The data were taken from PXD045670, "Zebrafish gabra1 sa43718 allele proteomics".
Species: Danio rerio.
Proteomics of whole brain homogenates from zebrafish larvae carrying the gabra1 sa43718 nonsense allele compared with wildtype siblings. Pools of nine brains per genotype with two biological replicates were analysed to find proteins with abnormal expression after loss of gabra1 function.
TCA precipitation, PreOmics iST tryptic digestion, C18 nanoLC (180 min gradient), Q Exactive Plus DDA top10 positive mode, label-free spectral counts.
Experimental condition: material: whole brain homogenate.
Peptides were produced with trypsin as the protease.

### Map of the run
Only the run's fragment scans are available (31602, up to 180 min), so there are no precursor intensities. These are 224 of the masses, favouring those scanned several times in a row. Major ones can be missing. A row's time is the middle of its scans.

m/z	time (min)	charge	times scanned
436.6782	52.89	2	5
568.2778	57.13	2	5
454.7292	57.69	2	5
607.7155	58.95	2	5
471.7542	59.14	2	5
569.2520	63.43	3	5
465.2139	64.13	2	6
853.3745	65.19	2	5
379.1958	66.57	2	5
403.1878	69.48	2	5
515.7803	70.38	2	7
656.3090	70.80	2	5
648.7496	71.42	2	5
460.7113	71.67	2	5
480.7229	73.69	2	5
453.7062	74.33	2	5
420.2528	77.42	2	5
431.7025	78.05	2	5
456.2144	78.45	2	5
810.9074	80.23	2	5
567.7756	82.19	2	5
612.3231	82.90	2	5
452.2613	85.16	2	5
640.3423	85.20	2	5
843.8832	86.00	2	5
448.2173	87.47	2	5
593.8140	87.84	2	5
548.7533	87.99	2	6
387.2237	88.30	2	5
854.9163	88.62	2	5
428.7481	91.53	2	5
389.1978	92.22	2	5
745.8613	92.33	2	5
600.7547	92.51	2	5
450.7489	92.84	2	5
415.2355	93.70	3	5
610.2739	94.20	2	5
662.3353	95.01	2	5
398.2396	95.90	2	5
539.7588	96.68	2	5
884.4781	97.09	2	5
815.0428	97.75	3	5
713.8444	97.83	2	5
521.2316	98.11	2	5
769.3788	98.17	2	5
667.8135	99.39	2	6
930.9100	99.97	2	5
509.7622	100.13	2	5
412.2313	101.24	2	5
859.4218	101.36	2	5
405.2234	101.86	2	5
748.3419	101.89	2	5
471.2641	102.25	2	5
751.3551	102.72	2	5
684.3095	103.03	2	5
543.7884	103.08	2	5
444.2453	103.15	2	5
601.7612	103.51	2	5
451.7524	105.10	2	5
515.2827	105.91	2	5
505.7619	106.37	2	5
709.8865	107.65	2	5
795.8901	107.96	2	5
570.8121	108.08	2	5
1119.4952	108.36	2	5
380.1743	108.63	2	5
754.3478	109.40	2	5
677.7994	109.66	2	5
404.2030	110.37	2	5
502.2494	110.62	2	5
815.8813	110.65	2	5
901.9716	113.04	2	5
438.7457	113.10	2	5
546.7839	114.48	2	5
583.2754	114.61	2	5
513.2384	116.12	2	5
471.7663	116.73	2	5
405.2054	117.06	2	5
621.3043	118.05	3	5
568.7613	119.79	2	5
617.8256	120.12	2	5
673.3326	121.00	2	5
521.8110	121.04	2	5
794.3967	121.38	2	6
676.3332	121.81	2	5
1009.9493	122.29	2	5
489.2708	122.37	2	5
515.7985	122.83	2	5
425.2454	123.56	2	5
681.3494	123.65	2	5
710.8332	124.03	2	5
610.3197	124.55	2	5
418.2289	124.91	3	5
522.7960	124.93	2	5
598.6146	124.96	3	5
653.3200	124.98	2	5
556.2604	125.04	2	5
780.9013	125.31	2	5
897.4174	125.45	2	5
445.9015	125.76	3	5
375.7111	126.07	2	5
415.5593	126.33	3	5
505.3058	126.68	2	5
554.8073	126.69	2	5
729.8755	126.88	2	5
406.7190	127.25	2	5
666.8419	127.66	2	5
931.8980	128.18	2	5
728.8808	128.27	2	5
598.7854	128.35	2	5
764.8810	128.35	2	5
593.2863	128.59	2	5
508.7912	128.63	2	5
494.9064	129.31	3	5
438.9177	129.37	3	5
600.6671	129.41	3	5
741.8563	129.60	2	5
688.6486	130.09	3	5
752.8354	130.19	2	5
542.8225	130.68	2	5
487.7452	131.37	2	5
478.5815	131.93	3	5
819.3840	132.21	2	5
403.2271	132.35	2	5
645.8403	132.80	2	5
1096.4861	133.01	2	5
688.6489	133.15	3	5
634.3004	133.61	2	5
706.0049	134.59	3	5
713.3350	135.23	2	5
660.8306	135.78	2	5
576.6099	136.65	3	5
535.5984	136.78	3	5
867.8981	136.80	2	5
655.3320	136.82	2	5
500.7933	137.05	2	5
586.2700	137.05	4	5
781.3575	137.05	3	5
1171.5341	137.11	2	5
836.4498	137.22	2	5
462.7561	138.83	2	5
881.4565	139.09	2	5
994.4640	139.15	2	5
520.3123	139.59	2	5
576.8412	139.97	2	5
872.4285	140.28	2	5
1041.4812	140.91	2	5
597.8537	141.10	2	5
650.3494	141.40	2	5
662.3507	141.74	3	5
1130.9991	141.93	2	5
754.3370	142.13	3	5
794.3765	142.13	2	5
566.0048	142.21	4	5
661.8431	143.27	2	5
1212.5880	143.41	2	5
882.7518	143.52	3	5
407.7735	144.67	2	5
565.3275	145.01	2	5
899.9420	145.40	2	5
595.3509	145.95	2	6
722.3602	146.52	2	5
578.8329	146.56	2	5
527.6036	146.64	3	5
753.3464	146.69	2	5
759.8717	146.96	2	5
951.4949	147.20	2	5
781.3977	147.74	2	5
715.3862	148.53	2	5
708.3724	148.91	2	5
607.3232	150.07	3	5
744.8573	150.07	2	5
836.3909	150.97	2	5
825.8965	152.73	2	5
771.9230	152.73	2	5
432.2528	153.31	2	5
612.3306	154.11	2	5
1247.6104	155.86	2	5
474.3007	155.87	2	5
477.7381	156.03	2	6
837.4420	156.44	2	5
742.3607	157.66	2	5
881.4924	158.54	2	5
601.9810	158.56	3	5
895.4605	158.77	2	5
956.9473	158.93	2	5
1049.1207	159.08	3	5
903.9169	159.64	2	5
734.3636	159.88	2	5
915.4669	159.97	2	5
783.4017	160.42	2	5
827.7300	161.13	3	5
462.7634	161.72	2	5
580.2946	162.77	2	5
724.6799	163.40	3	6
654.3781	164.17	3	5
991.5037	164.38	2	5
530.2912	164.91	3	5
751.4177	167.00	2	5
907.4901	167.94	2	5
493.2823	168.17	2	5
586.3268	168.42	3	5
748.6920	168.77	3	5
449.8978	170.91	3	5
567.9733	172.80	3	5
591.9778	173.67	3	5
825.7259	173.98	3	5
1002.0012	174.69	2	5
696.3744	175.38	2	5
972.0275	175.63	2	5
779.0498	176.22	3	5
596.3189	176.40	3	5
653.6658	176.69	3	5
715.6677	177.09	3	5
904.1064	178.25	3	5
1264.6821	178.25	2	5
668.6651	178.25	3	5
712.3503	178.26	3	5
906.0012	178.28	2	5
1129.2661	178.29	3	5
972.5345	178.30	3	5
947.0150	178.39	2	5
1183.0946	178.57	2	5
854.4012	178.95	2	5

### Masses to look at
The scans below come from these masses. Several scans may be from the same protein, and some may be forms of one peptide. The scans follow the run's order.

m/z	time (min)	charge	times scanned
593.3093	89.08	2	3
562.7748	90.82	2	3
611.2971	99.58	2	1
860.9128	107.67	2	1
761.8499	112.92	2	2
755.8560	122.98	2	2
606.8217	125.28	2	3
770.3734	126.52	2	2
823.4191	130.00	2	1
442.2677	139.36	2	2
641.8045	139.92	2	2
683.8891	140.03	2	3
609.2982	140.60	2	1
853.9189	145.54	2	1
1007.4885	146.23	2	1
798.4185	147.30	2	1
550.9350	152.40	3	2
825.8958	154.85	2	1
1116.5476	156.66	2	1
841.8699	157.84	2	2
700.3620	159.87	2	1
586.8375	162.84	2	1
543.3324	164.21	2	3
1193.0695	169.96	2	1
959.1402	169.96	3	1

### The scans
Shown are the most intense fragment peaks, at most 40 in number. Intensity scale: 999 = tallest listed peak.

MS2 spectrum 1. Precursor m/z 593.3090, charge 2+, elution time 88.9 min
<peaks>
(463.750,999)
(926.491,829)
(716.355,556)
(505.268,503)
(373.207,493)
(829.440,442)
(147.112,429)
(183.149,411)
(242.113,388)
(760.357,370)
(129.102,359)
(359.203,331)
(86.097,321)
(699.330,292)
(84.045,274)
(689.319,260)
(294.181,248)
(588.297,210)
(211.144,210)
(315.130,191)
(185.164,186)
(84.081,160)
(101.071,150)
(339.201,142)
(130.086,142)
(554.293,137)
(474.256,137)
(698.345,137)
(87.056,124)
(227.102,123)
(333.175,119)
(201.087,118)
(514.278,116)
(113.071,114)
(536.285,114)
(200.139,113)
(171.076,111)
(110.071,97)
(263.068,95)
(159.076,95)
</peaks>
Assignment: ASTPLQNTPEK
Conf.: 99%
Alternatives: none found
Source protein: Double-stranded RNA-binding protein Staufen homolog 2 (stau2, Q7ZW47)
Explained peaks: 147.112 is y1; 373.207 is y3; 474.256 is y4; 588.297 is y5; 716.355 is y6; 829.440 is y7; 926.491 is y8; 463.750 is y8^2+; 514.278 is y9^2+; 159.076 is b2; 129.102 is y1-18; 130.086 is y1-17; 698.345 is y6-18; 699.330 is y6-17; 505.268 is y9-18^2+; 242.113 is b3-18; 183.149 is internal-PL-28; 211.144 is internal-PL; 227.102 is internal-PE; 339.201 is internal-PLQ; 554.293 is internal-PLQNT; 84.045 is E-18 immonium; 84.081 is K-17 immonium; 86.097 is L/I immonium; 87.056 is N immonium; 101.071 is Q immonium

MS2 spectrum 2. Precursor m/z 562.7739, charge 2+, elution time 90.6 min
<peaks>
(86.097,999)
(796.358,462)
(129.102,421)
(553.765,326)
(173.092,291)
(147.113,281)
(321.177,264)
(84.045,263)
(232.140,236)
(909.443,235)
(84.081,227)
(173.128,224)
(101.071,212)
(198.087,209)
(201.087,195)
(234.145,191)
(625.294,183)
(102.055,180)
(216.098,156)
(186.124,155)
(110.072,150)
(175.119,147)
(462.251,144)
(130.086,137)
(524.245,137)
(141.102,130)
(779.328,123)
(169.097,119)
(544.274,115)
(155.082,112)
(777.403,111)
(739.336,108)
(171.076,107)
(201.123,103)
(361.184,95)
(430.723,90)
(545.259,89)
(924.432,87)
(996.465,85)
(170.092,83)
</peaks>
Assignment: QSIGNTYEGR
Conf.: 90%
Alternatives: none found
Source protein: Carboxypeptidase B (cpb1, F1QJN9)
Explained peaks: 175.119 is y1; 232.140 is y2; 361.184 is y3; 524.245 is y4; 625.294 is y5; 739.336 is y6; 796.358 is y7; 909.443 is y8; 216.098 is b2; 779.328 is y7-17; 198.087 is b2-18; 101.071 is a1; 553.765 is precursor-18^2+; 173.128 is internal-SI-28; 201.123 is internal-SI; 84.045 is E-18 immonium; 86.097 is L/I immonium; 102.055 is E immonium

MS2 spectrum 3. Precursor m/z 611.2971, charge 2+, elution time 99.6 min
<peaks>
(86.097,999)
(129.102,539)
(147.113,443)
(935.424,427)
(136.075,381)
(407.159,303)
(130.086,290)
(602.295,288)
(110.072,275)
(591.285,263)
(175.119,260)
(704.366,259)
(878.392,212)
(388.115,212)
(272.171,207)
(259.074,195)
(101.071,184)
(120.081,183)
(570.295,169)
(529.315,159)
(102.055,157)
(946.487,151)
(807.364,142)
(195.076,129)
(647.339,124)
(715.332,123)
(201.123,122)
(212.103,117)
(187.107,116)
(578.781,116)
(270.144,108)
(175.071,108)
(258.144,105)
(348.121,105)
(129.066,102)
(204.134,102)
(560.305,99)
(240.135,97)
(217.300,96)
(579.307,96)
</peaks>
Assignment: QM[Oxidation]ELLNTNSR
Conf.: 90%
Alternatives: none found
Source protein: Ethanolamine-phosphate phospho-lyase (etnppl, Q7SY54)
Explained peaks: 175.119 is y1; 591.285 is y5; 704.366 is y6; 946.487 is y8; 212.103 is b2-64; 259.074 is b2-17; 388.115 is b3-17; 101.071 is a1; 602.295 is precursor-18^2+; 86.097 is L/I immonium; 102.055 is E immonium
Probably co-isolated: SSLGAC[Carbamidomethyl]SGLQDK (2+, m/z 611.79): 147.113 is y1; 175.071 is b2; 560.305 is y5; 647.339 is y6; 807.364 is y7; 935.424 is y9

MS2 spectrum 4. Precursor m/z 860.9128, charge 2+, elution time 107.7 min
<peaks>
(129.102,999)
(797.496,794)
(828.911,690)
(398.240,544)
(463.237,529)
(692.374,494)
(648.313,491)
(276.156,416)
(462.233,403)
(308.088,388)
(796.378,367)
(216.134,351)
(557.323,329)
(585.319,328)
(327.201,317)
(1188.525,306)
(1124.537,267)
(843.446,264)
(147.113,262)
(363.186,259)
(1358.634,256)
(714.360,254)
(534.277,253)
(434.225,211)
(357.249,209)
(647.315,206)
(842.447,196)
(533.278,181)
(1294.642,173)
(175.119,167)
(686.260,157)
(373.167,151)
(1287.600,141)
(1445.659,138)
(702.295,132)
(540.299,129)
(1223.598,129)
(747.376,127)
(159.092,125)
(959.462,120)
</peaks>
Assignment: AREEVM[Oxidation]NLNDVASKE
Conf.: 90%
Alternatives: none found
Source protein: Aquaporin-3 (aqp3a, Q803U6)
Explained peaks: 276.156 is y2; 363.186 is y3; 434.225 is y4; 648.313 is y6; 959.462 is b8; 1188.525 is b10; 1287.600 is b11; 1358.634 is b12; 1445.659 is b13; 373.167 is y7-17^2+; 1124.537 is b10-64; 1223.598 is b11-64; 1294.642 is b12-64; 828.911 is precursor-64^2+

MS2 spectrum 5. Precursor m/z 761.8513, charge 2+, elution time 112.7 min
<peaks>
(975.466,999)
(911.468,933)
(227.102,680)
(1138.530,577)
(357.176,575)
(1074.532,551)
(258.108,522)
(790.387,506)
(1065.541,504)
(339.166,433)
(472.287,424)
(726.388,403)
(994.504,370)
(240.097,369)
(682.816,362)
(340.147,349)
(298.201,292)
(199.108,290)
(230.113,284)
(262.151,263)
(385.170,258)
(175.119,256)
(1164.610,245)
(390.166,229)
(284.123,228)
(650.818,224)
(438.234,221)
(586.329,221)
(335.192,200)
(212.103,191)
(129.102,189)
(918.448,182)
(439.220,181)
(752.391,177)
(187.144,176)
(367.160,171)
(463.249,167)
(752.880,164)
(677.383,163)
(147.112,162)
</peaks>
Assignment: TGPEYGQGM[Oxidation]NPISR
Conf.: 99%
Alternatives: none found
Source protein: Double-stranded RNA-binding protein Staufen homolog 2 (stau2, Q7ZW47)
Explained peaks: 175.119 is y1; 262.151 is y2; 472.287 is y4; 586.329 is y5; 790.387 is y7; 918.448 is y8; 975.466 is y9; 1138.530 is y10; 682.816 is y12^2+; 385.170 is b4; 726.388 is y7-64; 911.468 is y9-64; 1074.532 is y10-64; 650.818 is y12-64^2+; 367.160 is b4-18; 284.123 is internal-GPE; 390.166 is internal-PEY
Probably co-isolated: QEVVASTETLQTSK (2+, m/z 760.89): 147.112 is y1; 258.108 is b2; 335.192 is y3; 357.176 is b3; 463.249 is y4; 677.383 is y6; 994.504 is y9; 1065.541 is y10; 1164.610 is y11

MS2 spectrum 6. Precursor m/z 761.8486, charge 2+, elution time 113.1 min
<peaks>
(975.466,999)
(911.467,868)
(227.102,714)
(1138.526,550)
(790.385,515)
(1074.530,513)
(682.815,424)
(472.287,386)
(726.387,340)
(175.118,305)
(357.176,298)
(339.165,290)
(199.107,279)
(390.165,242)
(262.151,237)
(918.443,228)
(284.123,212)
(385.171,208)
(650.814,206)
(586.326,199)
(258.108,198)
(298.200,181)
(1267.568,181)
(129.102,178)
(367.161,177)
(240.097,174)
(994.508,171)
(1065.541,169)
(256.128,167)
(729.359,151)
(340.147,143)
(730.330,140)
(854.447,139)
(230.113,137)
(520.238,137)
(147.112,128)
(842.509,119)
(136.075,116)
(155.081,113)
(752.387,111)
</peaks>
Same precursor as scan 5 and at about the same time. Recurring here: scan 5's y2, y4, y5, y7, y8, y9, y10 and y12^2+.
Assignment: TGPEYGQGM[Oxidation]NPISR
Conf.: 99%
Alternatives: none found
Source protein: Double-stranded RNA-binding protein Staufen homolog 2 (stau2, Q7ZW47)
Explained peaks: 175.118 is y1; 262.151 is y2; 472.287 is y4; 586.326 is y5; 790.385 is y7; 918.443 is y8; 975.466 is y9; 1138.526 is y10; 1267.568 is y11; 682.815 is y12^2+; 256.128 is b3; 385.171 is b4; 726.387 is y7-64; 854.447 is y8-64; 911.467 is y9-64; 1074.530 is y10-64; 650.814 is y12-64^2+; 367.161 is b4-18; 357.176 is a4; 155.081 is internal-GP; 199.107 is internal-PE-28; 227.102 is internal-PE; 284.123 is internal-GPE; 390.165 is internal-PEY; 136.075 is Y immonium

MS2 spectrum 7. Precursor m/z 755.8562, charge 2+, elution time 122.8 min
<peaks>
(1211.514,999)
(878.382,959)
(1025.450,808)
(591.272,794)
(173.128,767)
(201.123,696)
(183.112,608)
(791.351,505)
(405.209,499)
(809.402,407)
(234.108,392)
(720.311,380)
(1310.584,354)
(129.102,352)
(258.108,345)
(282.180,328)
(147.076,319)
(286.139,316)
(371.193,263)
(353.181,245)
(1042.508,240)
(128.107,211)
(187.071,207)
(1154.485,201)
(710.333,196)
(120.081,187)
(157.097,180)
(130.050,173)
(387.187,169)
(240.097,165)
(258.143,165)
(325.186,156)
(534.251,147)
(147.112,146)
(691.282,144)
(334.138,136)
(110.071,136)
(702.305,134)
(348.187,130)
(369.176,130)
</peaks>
Assignment: VTVGEFSAEGEGNSK
Conf.: 99%
Alternatives: none found
Source protein: Double-stranded RNA-binding protein Staufen homolog 2 (stau2, Q7ZW47)
Explained peaks: 147.112 is y1; 348.187 is y3; 405.209 is y4; 534.251 is y5; 591.272 is y6; 720.311 is y7; 791.351 is y8; 878.382 is y9; 1025.450 is y10; 1154.485 is y11; 1211.514 is y12; 1310.584 is y13; 201.123 is b2; 129.102 is y1-18; 702.305 is y7-18; 183.112 is b2-18; 282.180 is b3-18; 173.128 is a2; 157.097 is internal-VG; 187.071 is internal-GE; 240.097 is internal-AEG-18; 258.108 is internal-AEG; 258.143 is internal-TVG; 286.139 is internal-VGE; 334.138 is internal-GEF; 387.187 is internal-TVGE; 120.081 is F immonium

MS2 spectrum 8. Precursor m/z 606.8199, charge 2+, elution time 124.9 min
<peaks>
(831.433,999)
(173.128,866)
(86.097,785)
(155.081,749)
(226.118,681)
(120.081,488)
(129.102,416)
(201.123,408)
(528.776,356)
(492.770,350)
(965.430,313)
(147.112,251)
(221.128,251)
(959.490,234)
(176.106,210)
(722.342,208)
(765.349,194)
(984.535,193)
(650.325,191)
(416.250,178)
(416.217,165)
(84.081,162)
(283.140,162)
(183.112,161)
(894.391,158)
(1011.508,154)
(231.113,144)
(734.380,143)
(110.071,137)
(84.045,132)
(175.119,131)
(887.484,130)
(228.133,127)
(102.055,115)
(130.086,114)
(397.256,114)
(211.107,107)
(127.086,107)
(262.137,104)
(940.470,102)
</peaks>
Assignment: GVPGAPGNFPTAK
Conf.: 99%
Alternatives: none found
Source protein: Double-stranded RNA-binding protein Staufen homolog 2 (stau2, Q7ZW47)
Explained peaks: 147.112 is y1; 416.250 is y4; 734.380 is y7; 831.433 is y8; 416.217 is y8^2+; 959.490 is y10; 528.776 is y11^2+; 650.325 is b8; 130.086 is y1-17; 201.123 is y2-17; 129.102 is a2; 226.118 is internal-PGA; 283.140 is internal-GAPG; 84.081 is K-17 immonium; 120.081 is F immonium

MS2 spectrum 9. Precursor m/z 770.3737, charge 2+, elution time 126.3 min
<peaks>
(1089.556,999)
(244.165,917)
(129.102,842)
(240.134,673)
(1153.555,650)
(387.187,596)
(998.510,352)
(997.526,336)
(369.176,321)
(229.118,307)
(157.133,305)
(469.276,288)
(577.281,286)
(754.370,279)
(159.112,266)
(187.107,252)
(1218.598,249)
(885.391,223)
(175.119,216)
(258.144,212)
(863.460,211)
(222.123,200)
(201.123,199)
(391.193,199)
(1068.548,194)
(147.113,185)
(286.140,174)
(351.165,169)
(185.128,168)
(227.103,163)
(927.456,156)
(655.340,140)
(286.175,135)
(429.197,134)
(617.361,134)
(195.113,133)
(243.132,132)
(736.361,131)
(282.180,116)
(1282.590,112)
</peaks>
Assignment: EKEPEYM[Oxidation]LLSER
Conf.: 99%
Alternatives: none found
Source protein: Double-stranded RNA-binding protein Staufen homolog 2 (stau2, Q7ZW47)
Explained peaks: 175.119 is y1; 391.193 is y3; 617.361 is y5; 927.456 is y7; 1153.555 is y9; 577.281 is y9^2+; 1282.590 is y10; 258.144 is b2; 387.187 is b3; 863.460 is y7-64; 1089.556 is y9-64; 1218.598 is y10-64; 240.134 is b2-18; 369.176 is b3-18

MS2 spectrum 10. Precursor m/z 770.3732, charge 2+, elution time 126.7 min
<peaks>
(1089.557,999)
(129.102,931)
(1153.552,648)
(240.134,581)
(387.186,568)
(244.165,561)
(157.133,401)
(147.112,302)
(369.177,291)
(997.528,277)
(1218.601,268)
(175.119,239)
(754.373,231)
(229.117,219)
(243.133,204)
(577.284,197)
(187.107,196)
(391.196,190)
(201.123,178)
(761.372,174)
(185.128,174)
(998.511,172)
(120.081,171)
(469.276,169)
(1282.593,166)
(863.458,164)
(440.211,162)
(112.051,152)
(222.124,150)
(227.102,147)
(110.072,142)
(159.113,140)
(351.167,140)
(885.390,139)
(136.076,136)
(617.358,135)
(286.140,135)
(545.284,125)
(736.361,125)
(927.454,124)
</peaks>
The same precursor as scan 9 and at about the same time. Recurring here: scan 9's b3, y1, y3, y5, y7, y9, y9^2+ and y10.
Assignment: EKEPEYM[Oxidation]LLSER
Conf.: 99%
Alternatives: none found
Source protein: Double-stranded RNA-binding protein Staufen homolog 2 (stau2, Q7ZW47)
Explained peaks: 175.119 is y1; 391.196 is y3; 617.358 is y5; 927.454 is y7; 1153.552 is y9; 577.284 is y9^2+; 1282.593 is y10; 387.186 is b3; 863.458 is y7-64; 1089.557 is y9-64; 545.284 is y9-64^2+; 1218.601 is y10-64; 240.134 is b2-18; 369.177 is b3-18; 761.372 is precursor-18^2+; 136.076 is Y immonium

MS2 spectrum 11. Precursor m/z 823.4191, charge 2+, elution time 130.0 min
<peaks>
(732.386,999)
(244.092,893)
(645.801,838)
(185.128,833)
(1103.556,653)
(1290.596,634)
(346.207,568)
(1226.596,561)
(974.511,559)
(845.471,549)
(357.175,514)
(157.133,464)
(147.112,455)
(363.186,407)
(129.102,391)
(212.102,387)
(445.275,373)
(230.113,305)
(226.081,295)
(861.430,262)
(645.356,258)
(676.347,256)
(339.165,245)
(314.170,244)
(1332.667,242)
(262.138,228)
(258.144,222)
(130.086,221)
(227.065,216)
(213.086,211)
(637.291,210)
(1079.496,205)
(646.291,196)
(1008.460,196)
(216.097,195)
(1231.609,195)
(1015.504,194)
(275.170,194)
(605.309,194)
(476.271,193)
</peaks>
Assignment: LAETQEEISAEVAQK
Conf.: 99%
Alternatives: none found
Source protein: RNA-binding protein Luc7-like 1 isoform X1 (luc7l, A0A8M2BA63)
Explained peaks: 147.112 is y1; 275.170 is y2; 346.207 is y3; 445.275 is y4; 645.356 is y6; 732.386 is y7; 845.471 is y8; 974.511 is y9; 1103.556 is y10; 1231.609 is y11; 1332.667 is y12; 185.128 is b2; 314.170 is b3; 129.102 is y1-18; 130.086 is y1-17; 258.144 is y2-17; 157.133 is a2; 212.102 is internal-TQ-18; 230.113 is internal-TQ
Probably co-isolated: QDLPNAM[Oxidation]NAAEITDK (2+, m/z 823.89): 244.092 is b2; 262.138 is y2; 357.175 is b3; 363.186 is y3; 476.271 is y4; 605.309 is y5; 676.347 is y6; 861.430 is y8; 1008.460 is y9; 1079.496 is y10; 1290.596 is y12

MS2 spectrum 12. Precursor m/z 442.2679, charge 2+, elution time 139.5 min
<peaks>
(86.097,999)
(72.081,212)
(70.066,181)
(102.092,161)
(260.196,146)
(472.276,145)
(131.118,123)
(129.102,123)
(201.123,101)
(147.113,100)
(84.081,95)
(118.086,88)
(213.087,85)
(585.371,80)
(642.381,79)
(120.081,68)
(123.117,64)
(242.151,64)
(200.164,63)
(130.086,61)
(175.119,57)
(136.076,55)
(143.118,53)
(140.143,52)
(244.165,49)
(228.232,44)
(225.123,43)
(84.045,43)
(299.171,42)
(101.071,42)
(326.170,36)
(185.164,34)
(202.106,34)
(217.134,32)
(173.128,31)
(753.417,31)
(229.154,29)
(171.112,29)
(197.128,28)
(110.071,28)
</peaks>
Assignment: LQGLPDLK
Conf.: 99%
Alternatives: none found
Source protein: Si:ch73-132f6.5 (lratb.1, A0A0R4IX64)
Explained peaks: 147.113 is y1; 260.196 is y2; 472.276 is y4; 642.381 is y6; 242.151 is b2; 299.171 is b3; 129.102 is y1-18; 130.086 is y1-17; 753.417 is y7-17; 225.123 is b2-17; 143.118 is internal-GL-28; 171.112 is internal-GL; 213.087 is internal-PD; 326.170 is internal-LPD; 70.066 is P immonium; 84.045 is Q-17 immonium; 84.081 is K-17 immonium; 86.097 is L/I immonium; 101.071 is Q immonium

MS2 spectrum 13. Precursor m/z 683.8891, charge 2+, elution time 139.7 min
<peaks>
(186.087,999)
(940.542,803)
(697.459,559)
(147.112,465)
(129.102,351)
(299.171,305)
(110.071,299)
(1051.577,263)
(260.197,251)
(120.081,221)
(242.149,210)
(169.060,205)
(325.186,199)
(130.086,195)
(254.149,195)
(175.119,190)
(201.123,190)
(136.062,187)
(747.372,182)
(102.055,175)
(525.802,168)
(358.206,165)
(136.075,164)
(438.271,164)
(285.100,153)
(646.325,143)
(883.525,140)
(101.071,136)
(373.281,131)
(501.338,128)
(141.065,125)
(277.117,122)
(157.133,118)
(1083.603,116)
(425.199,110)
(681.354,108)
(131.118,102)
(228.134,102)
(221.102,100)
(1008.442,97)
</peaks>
Assignment: ANLQGGEPVQLIK
Conf.: 99%
Alternatives: none found
Source protein: Nidogen 1a (nid1a, F1RAG3)
Explained peaks: 147.112 is y1; 260.197 is y2; 373.281 is y3; 501.338 is y4; 697.459 is y6; 883.525 is y8; 940.542 is y9; 186.087 is b2; 299.171 is b3; 129.102 is y1-18; 130.086 is y1-17; 1051.577 is y10-17; 525.802 is y10-18^2+; 169.060 is b2-17; 228.134 is internal-NL; 242.149 is internal-LQ; 325.186 is internal-PVQ; 438.271 is internal-PVQL; 101.071 is Q immonium; 102.055 is E immonium

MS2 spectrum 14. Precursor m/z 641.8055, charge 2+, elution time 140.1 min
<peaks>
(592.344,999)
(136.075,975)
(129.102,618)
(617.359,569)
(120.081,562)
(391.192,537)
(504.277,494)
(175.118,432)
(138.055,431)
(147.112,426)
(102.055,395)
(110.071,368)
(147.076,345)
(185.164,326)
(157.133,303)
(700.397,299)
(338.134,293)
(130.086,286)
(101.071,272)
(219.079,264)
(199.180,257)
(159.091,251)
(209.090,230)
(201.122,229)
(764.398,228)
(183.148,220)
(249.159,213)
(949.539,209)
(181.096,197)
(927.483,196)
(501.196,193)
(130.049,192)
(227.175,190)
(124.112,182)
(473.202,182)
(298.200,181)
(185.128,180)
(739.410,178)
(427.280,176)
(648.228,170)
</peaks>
Compared with scan 10, the neutral mass is about 257.14 Da lighter. Recurring here: scan 10's y1, y3 and y5.
Assignment: EPEYM[Oxidation]LLSER
Conf.: 99%
Alternatives: none found
Source protein: Double-stranded RNA-binding protein Staufen homolog 2 (stau2, Q7ZW47)
Explained peaks: 175.118 is y1; 391.192 is y3; 504.277 is y4; 617.359 is y5; 764.398 is y6; 700.397 is y6-64; 209.090 is b2-18; 338.134 is b3-18; 501.196 is b4-18; 648.228 is b5-18; 102.055 is a1; 136.075 is Y immonium

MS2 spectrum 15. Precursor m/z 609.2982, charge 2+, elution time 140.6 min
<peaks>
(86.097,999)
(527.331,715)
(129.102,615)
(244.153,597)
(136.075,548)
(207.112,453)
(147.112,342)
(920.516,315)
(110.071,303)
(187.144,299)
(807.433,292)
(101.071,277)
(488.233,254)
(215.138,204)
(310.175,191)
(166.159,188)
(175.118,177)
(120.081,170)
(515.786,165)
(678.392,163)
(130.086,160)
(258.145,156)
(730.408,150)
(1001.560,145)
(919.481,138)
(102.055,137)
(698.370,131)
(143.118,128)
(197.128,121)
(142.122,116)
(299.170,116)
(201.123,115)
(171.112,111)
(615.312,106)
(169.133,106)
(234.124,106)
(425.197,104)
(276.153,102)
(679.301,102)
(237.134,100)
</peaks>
Assignment: AYGQM[Oxidation]LLDYK
Conf.: 90%
Alternatives: none found
Source protein: Si:ch73-132f6.5 (lratb.1, A0A0R4IX64)
Explained peaks: 147.112 is y1; 310.175 is y2; 425.197 is y3; 129.102 is y1-18; 130.086 is y1-17; 207.112 is a2; 86.097 is L/I immonium; 101.071 is Q immonium; 136.075 is Y immonium
Probably co-isolated: VAQLEQVYIR (2+, m/z 609.85): 171.112 is b2; 175.118 is y1; 299.170 is b3; 678.392 is y5; 807.433 is y6; 920.516 is y7

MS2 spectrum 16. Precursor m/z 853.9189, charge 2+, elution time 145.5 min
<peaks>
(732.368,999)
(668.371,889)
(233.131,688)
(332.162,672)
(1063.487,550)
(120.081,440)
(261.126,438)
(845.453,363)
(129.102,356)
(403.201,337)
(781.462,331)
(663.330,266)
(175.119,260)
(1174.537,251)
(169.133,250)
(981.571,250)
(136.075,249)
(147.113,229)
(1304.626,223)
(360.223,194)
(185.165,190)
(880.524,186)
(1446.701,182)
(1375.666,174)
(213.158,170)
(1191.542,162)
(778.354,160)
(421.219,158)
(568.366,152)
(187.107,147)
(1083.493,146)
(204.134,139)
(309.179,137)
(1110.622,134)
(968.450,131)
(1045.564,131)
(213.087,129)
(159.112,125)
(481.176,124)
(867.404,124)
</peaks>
Assignment: M[Oxidation]IAALQGDLDTSDGVGK
Conf.: 99%
Alternatives: none found
Source protein: Nidogen 1a (nid1a, F1RAG3)
Explained peaks: 147.113 is y1; 204.134 is y2; 360.223 is y4; 663.330 is y7; 778.354 is y8; 1063.487 is y11; 1191.542 is y12; 1304.626 is y13; 1375.666 is y14; 1446.701 is y15; 261.126 is b2; 332.162 is b3; 403.201 is b4; 129.102 is y1-18; 187.107 is y2-17; 233.131 is a2
Probably co-isolated: GAEEM[Oxidation]ETVIPVDVM[Oxidation]R (2+, m/z 854.40): 175.119 is y1; 421.219 is y3; 732.368 is y6; 845.453 is y7; 1045.564 is y9

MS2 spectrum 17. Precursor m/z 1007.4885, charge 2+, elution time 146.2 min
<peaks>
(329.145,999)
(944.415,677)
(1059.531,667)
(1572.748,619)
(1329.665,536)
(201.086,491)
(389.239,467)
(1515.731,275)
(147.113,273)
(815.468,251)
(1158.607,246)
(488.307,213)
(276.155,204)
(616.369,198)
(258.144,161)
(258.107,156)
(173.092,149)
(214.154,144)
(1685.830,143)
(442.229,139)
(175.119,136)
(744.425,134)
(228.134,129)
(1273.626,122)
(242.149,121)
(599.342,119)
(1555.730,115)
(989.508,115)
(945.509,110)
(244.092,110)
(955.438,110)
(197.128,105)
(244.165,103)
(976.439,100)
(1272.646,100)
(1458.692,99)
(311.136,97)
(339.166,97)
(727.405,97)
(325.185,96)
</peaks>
Assignment: AEQLGGEGNVDEAQQVLEK
Conf.: 99%
Alternatives: none found
Source protein: a variant or close relative of RNA-binding protein Luc7-like 1 isoform X1 (luc7l, A0A8M2BA63)
Explained peaks: 147.113 is y1; 276.155 is y2; 389.239 is y3; 488.307 is y4; 616.369 is y5; 744.425 is y6; 815.468 is y7; 1059.531 is y9; 1158.607 is y10; 1272.646 is y11; 1329.665 is y12; 1458.692 is y13; 1515.731 is y14; 1572.748 is y15; 1685.830 is y16; 201.086 is b2; 329.145 is b3; 442.229 is b4; 955.438 is b10; 258.144 is y2-18; 599.342 is y5-17; 727.405 is y6-17; 1555.730 is y15-17; 311.136 is b3-18; 173.092 is a2; 214.154 is internal-QL-28; 228.134 is internal-QV; 242.149 is internal-QL; 244.092 is internal-GGE; 258.107 is internal-EQ

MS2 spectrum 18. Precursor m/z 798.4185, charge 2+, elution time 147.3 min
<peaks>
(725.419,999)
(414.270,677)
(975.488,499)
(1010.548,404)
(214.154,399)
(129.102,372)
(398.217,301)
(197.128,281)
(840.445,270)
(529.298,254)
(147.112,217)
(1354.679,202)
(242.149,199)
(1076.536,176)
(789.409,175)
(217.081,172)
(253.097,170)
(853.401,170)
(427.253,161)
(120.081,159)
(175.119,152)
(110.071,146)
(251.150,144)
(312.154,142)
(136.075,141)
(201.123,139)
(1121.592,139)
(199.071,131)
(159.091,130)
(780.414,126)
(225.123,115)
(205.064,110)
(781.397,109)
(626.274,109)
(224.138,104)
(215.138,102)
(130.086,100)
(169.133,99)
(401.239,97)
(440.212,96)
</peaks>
Assignment: QLSEQGLDPVDGPIK
Conf.: 99%
Alternatives: none found
Source protein: Double-stranded RNA-binding protein Staufen homolog 2 (stau2, Q7ZW47)
Explained peaks: 147.112 is y1; 414.270 is y4; 529.298 is y5; 725.419 is y7; 840.445 is y8; 1010.548 is y10; 1354.679 is y13; 242.149 is b2; 129.102 is y1-18; 130.086 is y1-17; 224.138 is b2-18; 225.123 is b2-17; 312.154 is b3-17; 440.212 is b4-18; 626.274 is b6-17; 853.401 is b8-18; 214.154 is a2; 789.409 is precursor-18^2+; 169.133 is internal-PV-28; 197.128 is internal-PV; 199.071 is internal-SE-18; 201.123 is internal-LS; 217.081 is internal-SE

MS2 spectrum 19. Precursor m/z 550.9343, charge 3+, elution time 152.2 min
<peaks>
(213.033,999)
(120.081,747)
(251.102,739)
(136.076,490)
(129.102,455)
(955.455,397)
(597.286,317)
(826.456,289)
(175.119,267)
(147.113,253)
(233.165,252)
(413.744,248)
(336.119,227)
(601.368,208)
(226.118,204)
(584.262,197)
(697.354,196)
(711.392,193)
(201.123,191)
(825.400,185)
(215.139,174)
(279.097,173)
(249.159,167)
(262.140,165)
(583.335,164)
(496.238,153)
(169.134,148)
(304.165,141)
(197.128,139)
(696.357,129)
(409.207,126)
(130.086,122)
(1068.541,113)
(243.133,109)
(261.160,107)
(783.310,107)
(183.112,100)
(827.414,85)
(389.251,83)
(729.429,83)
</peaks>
Assignment: [Acetyl]-SDKPNLEEVTSFDK
Conf.: 99%
Alternatives: none found
Source protein: Thymosin beta (tmsb4x, Q45QT2)
Explained peaks: 147.113 is y1; 262.140 is y2; 409.207 is y3; 496.238 is y4; 597.286 is y5; 696.357 is y6; 825.400 is y7; 584.262 is b5; 697.354 is b6; 129.102 is y1-18; 130.086 is y1-17; 120.081 is F immonium

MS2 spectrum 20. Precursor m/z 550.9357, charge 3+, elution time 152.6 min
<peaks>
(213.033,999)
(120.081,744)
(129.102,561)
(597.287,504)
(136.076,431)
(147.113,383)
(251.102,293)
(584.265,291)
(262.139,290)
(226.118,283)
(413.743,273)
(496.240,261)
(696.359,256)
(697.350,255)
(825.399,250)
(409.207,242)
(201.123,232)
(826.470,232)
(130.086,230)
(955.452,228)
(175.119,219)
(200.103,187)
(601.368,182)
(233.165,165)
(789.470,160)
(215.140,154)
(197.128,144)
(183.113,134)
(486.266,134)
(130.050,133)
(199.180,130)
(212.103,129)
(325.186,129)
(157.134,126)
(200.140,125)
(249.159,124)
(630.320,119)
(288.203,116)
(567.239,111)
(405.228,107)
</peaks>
The same precursor as scan 19 and at about the same time. Recurring here: that scan's b6, y1, y2, y3, y4, y5, y6 and y7.
Assignment: [Acetyl]-SDKPNLEEVTSFDK
Conf.: 99%
Alternatives: none found
Source protein: Thymosin beta (tmsb4x, Q45QT2)
Explained peaks: 147.113 is y1; 262.139 is y2; 409.207 is y3; 496.240 is y4; 597.287 is y5; 696.359 is y6; 825.399 is y7; 130.050 is b1; 584.265 is b5; 697.350 is b6; 129.102 is y1-18; 130.086 is y1-17; 567.239 is b5-17; 183.113 is internal-VT-18; 201.123 is internal-VT; 212.103 is internal-PN; 325.186 is internal-PNL; 120.081 is F immonium

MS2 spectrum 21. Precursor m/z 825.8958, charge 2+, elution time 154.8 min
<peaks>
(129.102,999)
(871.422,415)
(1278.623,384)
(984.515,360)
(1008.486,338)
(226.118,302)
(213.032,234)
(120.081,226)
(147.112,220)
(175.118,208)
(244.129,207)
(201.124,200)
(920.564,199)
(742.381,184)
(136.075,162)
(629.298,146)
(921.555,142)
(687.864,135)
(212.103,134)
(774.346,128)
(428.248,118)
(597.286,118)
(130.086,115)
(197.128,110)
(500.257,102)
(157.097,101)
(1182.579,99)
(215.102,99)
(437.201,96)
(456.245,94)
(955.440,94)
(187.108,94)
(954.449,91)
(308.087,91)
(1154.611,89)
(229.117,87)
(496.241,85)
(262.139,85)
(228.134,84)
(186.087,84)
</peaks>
Same neutral mass as scan 19, at another charge, but 3 min later. Recurring here: scan 19's y1, y2, y4 and y5.
Assignment: [Acetyl]-SDKPNLEEVTSFDK
Conf.: 99%
Alternatives: none found
Source protein: Thymosin beta (tmsb4x, Q45QT2)
Explained peaks: 147.112 is y1; 262.139 is y2; 496.241 is y4; 597.286 is y5; 954.449 is y8; 1278.623 is y11; 955.440 is b8; 129.102 is y1-18; 130.086 is y1-17; 244.129 is y2-18; 120.081 is F immonium

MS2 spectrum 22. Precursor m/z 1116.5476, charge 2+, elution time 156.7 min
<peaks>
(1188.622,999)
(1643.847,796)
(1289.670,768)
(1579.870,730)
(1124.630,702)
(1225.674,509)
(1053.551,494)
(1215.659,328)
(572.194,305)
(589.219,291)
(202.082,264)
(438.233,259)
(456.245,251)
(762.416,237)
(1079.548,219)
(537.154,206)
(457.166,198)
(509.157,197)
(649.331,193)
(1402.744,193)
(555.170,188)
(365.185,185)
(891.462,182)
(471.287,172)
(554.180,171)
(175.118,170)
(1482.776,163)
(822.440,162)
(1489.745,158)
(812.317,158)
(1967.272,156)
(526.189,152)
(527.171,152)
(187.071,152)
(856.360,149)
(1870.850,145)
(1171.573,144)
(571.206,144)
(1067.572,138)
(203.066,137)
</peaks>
Assignment: ADSNSNPGSITPTVELNGLAM[Oxidation]K
Conf.: 90%
Alternatives: none found
Source protein: Double-stranded RNA-binding protein Staufen homolog 2 (stau2, Q7ZW47)
Explained peaks: 365.185 is y3; 649.331 is y6; 762.416 is y7; 891.462 is y8; 1188.622 is y11; 1289.670 is y12; 1402.744 is y13; 1643.847 is y16; 822.440 is y16^2+; 187.071 is b2; 589.219 is b6; 471.287 is y5-64; 1124.630 is y11-64; 1225.674 is y12-64; 1579.870 is y16-64; 457.166 is b5-18; 571.206 is b6-18; 572.194 is b6-17; 812.317 is b9-18; 202.082 is internal-SN; 203.066 is internal-DS; 456.245 is internal-VELN

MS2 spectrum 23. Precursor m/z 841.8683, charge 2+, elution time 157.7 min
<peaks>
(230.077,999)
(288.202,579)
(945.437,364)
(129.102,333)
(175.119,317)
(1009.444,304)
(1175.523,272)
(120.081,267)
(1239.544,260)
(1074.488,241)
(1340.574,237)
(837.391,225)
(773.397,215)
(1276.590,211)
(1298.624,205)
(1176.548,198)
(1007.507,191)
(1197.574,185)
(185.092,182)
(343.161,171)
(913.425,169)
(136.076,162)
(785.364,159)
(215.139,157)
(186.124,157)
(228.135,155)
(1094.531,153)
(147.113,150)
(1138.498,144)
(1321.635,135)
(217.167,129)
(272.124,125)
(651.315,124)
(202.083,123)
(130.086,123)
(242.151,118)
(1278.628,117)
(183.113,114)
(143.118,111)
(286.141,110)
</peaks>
Assignment: DNLTTEGDWTM[Oxidation]DIR
Conf.: 99%
Alternatives: none found
Source protein: Profilin (pfn2b, A0A0R4IPL1)
Explained peaks: 175.119 is y1; 288.202 is y2; 651.315 is y5; 837.391 is y6; 1009.444 is y8; 1138.498 is y9; 1239.544 is y10; 1340.574 is y11; 230.077 is b2; 343.161 is b3; 773.397 is y6-64; 945.437 is y8-64; 1074.488 is y9-64; 202.083 is a2; 215.139 is internal-LT; 228.135 is internal-NL

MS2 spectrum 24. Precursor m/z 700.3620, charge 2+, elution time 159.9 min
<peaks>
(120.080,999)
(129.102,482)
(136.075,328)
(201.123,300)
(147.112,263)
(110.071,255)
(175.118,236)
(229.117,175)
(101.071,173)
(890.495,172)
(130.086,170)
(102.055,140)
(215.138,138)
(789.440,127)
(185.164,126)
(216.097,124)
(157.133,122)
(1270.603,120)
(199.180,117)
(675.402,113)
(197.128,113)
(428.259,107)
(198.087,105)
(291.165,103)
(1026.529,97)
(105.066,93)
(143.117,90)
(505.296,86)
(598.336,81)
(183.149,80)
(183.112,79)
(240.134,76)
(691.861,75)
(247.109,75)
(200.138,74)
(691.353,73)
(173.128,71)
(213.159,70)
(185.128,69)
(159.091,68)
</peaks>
Assignment: QSFFTNGLTLGSK
Conf.: 99%
Alternatives: none found
Source protein: Profilin (pfn2b, A0A0R4IPL1)
Explained peaks: 147.112 is y1; 291.165 is y3; 505.296 is y5; 675.402 is y7; 789.440 is y8; 890.495 is y9; 216.097 is b2; 129.102 is y1-18; 130.086 is y1-17; 198.087 is b2-18; 101.071 is a1; 691.353 is precursor-18^2+; 197.128 is internal-LT-18; 215.138 is internal-LT; 120.080 is F immonium; 691.861 is precursor-18^2+ 13C

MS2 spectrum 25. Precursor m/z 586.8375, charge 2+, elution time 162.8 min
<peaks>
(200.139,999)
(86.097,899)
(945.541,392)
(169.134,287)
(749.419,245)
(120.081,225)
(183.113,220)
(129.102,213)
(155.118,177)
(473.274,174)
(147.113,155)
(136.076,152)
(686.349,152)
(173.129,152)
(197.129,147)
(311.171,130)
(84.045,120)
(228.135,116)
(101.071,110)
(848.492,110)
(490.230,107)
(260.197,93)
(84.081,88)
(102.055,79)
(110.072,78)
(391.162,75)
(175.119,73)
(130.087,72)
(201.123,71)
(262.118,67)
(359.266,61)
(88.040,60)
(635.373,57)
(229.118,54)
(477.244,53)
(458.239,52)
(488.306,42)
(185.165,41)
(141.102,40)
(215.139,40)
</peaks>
Assignment: NLPVNFEVLK
Conf.: 99%
Alternatives: none found
Source protein: Double-stranded RNA-binding protein Staufen homolog 2 (stau2, Q7ZW47)
Explained peaks: 147.113 is y1; 260.197 is y2; 359.266 is y3; 488.306 is y4; 635.373 is y5; 749.419 is y6; 848.492 is y7; 945.541 is y8; 473.274 is y8^2+; 228.135 is b2; 129.102 is y1-18; 130.087 is y1-17; 200.139 is a2; 169.134 is internal-PV-28; 197.129 is internal-PV; 201.123 is internal-EV-28; 229.118 is internal-EV; 262.118 is internal-NF; 311.171 is internal-PVN; 391.162 is internal-NFE; 458.239 is internal-PVNF; 490.230 is internal-VNFE; 686.349 is internal-PVNFEV; 84.045 is E-18 immonium; 84.081 is K-17 immonium; 86.097 is L/I immonium; 102.055 is E immonium; 120.081 is F immonium

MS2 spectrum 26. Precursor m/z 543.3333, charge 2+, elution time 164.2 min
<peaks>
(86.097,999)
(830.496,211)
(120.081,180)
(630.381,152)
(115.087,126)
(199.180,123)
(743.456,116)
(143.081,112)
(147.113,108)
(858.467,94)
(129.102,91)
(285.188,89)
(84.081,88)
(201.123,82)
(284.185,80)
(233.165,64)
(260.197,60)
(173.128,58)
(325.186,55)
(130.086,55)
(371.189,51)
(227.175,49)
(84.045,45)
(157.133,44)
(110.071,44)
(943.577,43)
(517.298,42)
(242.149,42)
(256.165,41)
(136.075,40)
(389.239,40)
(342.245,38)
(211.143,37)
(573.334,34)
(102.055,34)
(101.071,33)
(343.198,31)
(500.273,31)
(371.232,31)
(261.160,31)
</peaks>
Assignment: AALSILQELK
Conf.: 99%
Alternatives: none found
Source protein: Double-stranded RNA-binding protein Staufen homolog 2 (stau2, Q7ZW47)
Explained peaks: 147.113 is y1; 260.197 is y2; 389.239 is y3; 517.298 is y4; 630.381 is y5; 830.496 is y7; 943.577 is y8; 143.081 is b2; 256.165 is b3; 343.198 is b4; 129.102 is y1-18; 130.086 is y1-17; 371.232 is y3-18; 500.273 is y4-17; 325.186 is b4-18; 115.087 is a2; 173.128 is internal-LS-28; 199.180 is internal-IL-28; 201.123 is internal-LS; 227.175 is internal-IL; 242.149 is internal-LQ; 84.045 is E-18 immonium; 84.081 is K-17 immonium; 86.097 is L/I immonium; 101.071 is Q immonium; 102.055 is E immonium

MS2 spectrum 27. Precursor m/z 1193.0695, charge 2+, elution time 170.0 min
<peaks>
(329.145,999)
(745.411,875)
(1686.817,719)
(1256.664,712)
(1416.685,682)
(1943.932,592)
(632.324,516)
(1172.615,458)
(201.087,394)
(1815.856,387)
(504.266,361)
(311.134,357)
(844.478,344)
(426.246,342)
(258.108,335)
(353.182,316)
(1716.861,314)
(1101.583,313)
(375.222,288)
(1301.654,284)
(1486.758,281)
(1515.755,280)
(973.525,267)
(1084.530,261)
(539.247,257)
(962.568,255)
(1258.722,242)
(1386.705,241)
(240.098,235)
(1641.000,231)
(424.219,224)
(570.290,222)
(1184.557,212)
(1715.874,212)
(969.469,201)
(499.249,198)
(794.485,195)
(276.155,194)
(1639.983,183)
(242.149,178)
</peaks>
Assignment: AEQLGAEGNVDEAQEVLQEVEK
Conf.: 99%
Alternatives: none found
Source protein: RNA-binding protein Luc7-like 1 isoform X1 (luc7l, A0A8M2BA63)
Explained peaks: 276.155 is y2; 375.222 is y3; 504.266 is y4; 632.324 is y5; 745.411 is y6; 844.478 is y7; 973.525 is y8; 1101.583 is y9; 1172.615 is y10; 1301.654 is y11; 1416.685 is y12; 1515.755 is y13; 1686.817 is y15; 1815.856 is y16; 1943.932 is y18; 201.087 is b2; 329.145 is b3; 499.249 is b5; 570.290 is b6; 969.469 is b10; 1084.530 is y20-17^2+; 311.134 is b3-18; 424.219 is b4-18; 1184.557 is precursor-17^2+; 240.098 is internal-EQ-18; 242.149 is internal-QL; 258.108 is internal-EQ

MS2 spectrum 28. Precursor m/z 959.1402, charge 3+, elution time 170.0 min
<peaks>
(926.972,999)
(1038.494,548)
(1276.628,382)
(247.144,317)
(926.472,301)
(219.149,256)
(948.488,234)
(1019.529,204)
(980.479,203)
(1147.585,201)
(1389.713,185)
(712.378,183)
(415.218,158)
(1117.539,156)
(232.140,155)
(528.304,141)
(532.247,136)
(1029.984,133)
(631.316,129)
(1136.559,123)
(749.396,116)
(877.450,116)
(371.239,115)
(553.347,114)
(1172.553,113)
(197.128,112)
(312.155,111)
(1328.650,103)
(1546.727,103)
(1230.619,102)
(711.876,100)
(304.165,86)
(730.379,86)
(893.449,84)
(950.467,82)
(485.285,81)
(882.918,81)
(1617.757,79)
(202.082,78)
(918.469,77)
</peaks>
Assignment: VFVGNSPVPVDFASNDLHSYVVANDGR
Conf.: 99%
Alternatives: none found
Source protein: Nidogen 1a (nid1a, F1RAG3)
Explained peaks: 232.140 is y2; 532.247 is y5; 631.316 is y6; 730.379 is y7; 893.449 is y8; 980.479 is y9; 1117.539 is y10; 1230.619 is y11; 1546.727 is y14; 1617.757 is y15; 882.918 is y16^2+; 1038.494 is y19^2+; 1136.559 is y21^2+; 247.144 is b2; 712.378 is y7-18; 1029.984 is y19-17^2+; 219.149 is a2; 197.128 is internal-PV; 202.082 is internal-NS; 304.165 is internal-FVG; 312.155 is internal-PVD

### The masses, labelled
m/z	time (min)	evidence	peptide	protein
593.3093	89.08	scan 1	ASTPLQNTPEK	stau2
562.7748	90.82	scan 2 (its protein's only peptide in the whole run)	QSIGNTYEGR	cpb1 (rests on one peptide)
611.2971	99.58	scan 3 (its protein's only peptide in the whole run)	QM[Oxidation]ELLNTNSR	etnppl (rests on one peptide)
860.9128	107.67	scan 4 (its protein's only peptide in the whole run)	AREEVM[Oxidation]NLNDVASKE	aqp3a (rests on one peptide)
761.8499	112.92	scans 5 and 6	TGPEYGQGM[Oxidation]NPISR	stau2
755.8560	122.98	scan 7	VTVGEFSAEGEGNSK	stau2
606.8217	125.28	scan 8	GVPGAPGNFPTAK	stau2
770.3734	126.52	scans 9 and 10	EKEPEYM[Oxidation]LLSER	stau2
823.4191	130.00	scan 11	LAETQEEISAEVAQK	luc7l
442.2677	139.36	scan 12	LQGLPDLK	lratb.1
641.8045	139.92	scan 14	EPEYM[Oxidation]LLSER	stau2
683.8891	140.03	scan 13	ANLQGGEPVQLIK	nid1a
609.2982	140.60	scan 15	AYGQM[Oxidation]LLDYK	lratb.1
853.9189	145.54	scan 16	M[Oxidation]IAALQGDLDTSDGVGK	nid1a
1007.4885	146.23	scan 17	AEQLGGEGNVDEAQQVLEK	a variant or close relative of luc7l
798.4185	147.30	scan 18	QLSEQGLDPVDGPIK	stau2
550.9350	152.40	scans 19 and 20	[Acetyl]-SDKPNLEEVTSFDK	tmsb4x
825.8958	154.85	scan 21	[Acetyl]-SDKPNLEEVTSFDK	tmsb4x
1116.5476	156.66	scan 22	ADSNSNPGSITPTVELNGLAM[Oxidation]K	stau2
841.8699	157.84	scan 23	DNLTTEGDWTM[Oxidation]DIR	pfn2b
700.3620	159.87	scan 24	QSFFTNGLTLGSK	pfn2b
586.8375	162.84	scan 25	NLPVNFEVLK	stau2
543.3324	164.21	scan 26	AALSILQELK	stau2
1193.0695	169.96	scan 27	AEQLGAEGNVDEAQEVLQEVEK	luc7l
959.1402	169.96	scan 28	VFVGNSPVPVDFASNDLHSYVVANDGR	nid1a

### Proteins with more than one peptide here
- Scans 1, 5, 6, 7, 8, 9, 10, 14, 18, 22, 25 and 26: 10 peptides of Double-stranded RNA-binding protein Staufen homolog 2 (stau2, Q7ZW47). These scans cover residues 85-106, 220-229, 243-257, 264-273, 298-311, 321-332, 377-387, 429-441 and 554-568 of its 606 residues.
- Scans 11, 17 and 27: 3 peptides of RNA-binding protein Luc7-like 1 isoform X1 (luc7l, A0A8M2BA63) or of its close relatives.
- Scans 12 and 15: 2 peptides of Si:ch73-132f6.5 (lratb.1, A0A0R4IX64). These scans cover residues 652-669 of its 679 residues.
- Scans 13, 16 and 28: 3 peptides of Nidogen 1a (nid1a, F1RAG3). These scans cover residues 96-112, 386-412 and 933-945 of its 1175 residues.
- Scans 23 and 24: 2 peptides of Profilin (pfn2b, A0A0R4IPL1). These scans cover residues 57-69 and 76-89 of its 140 residues.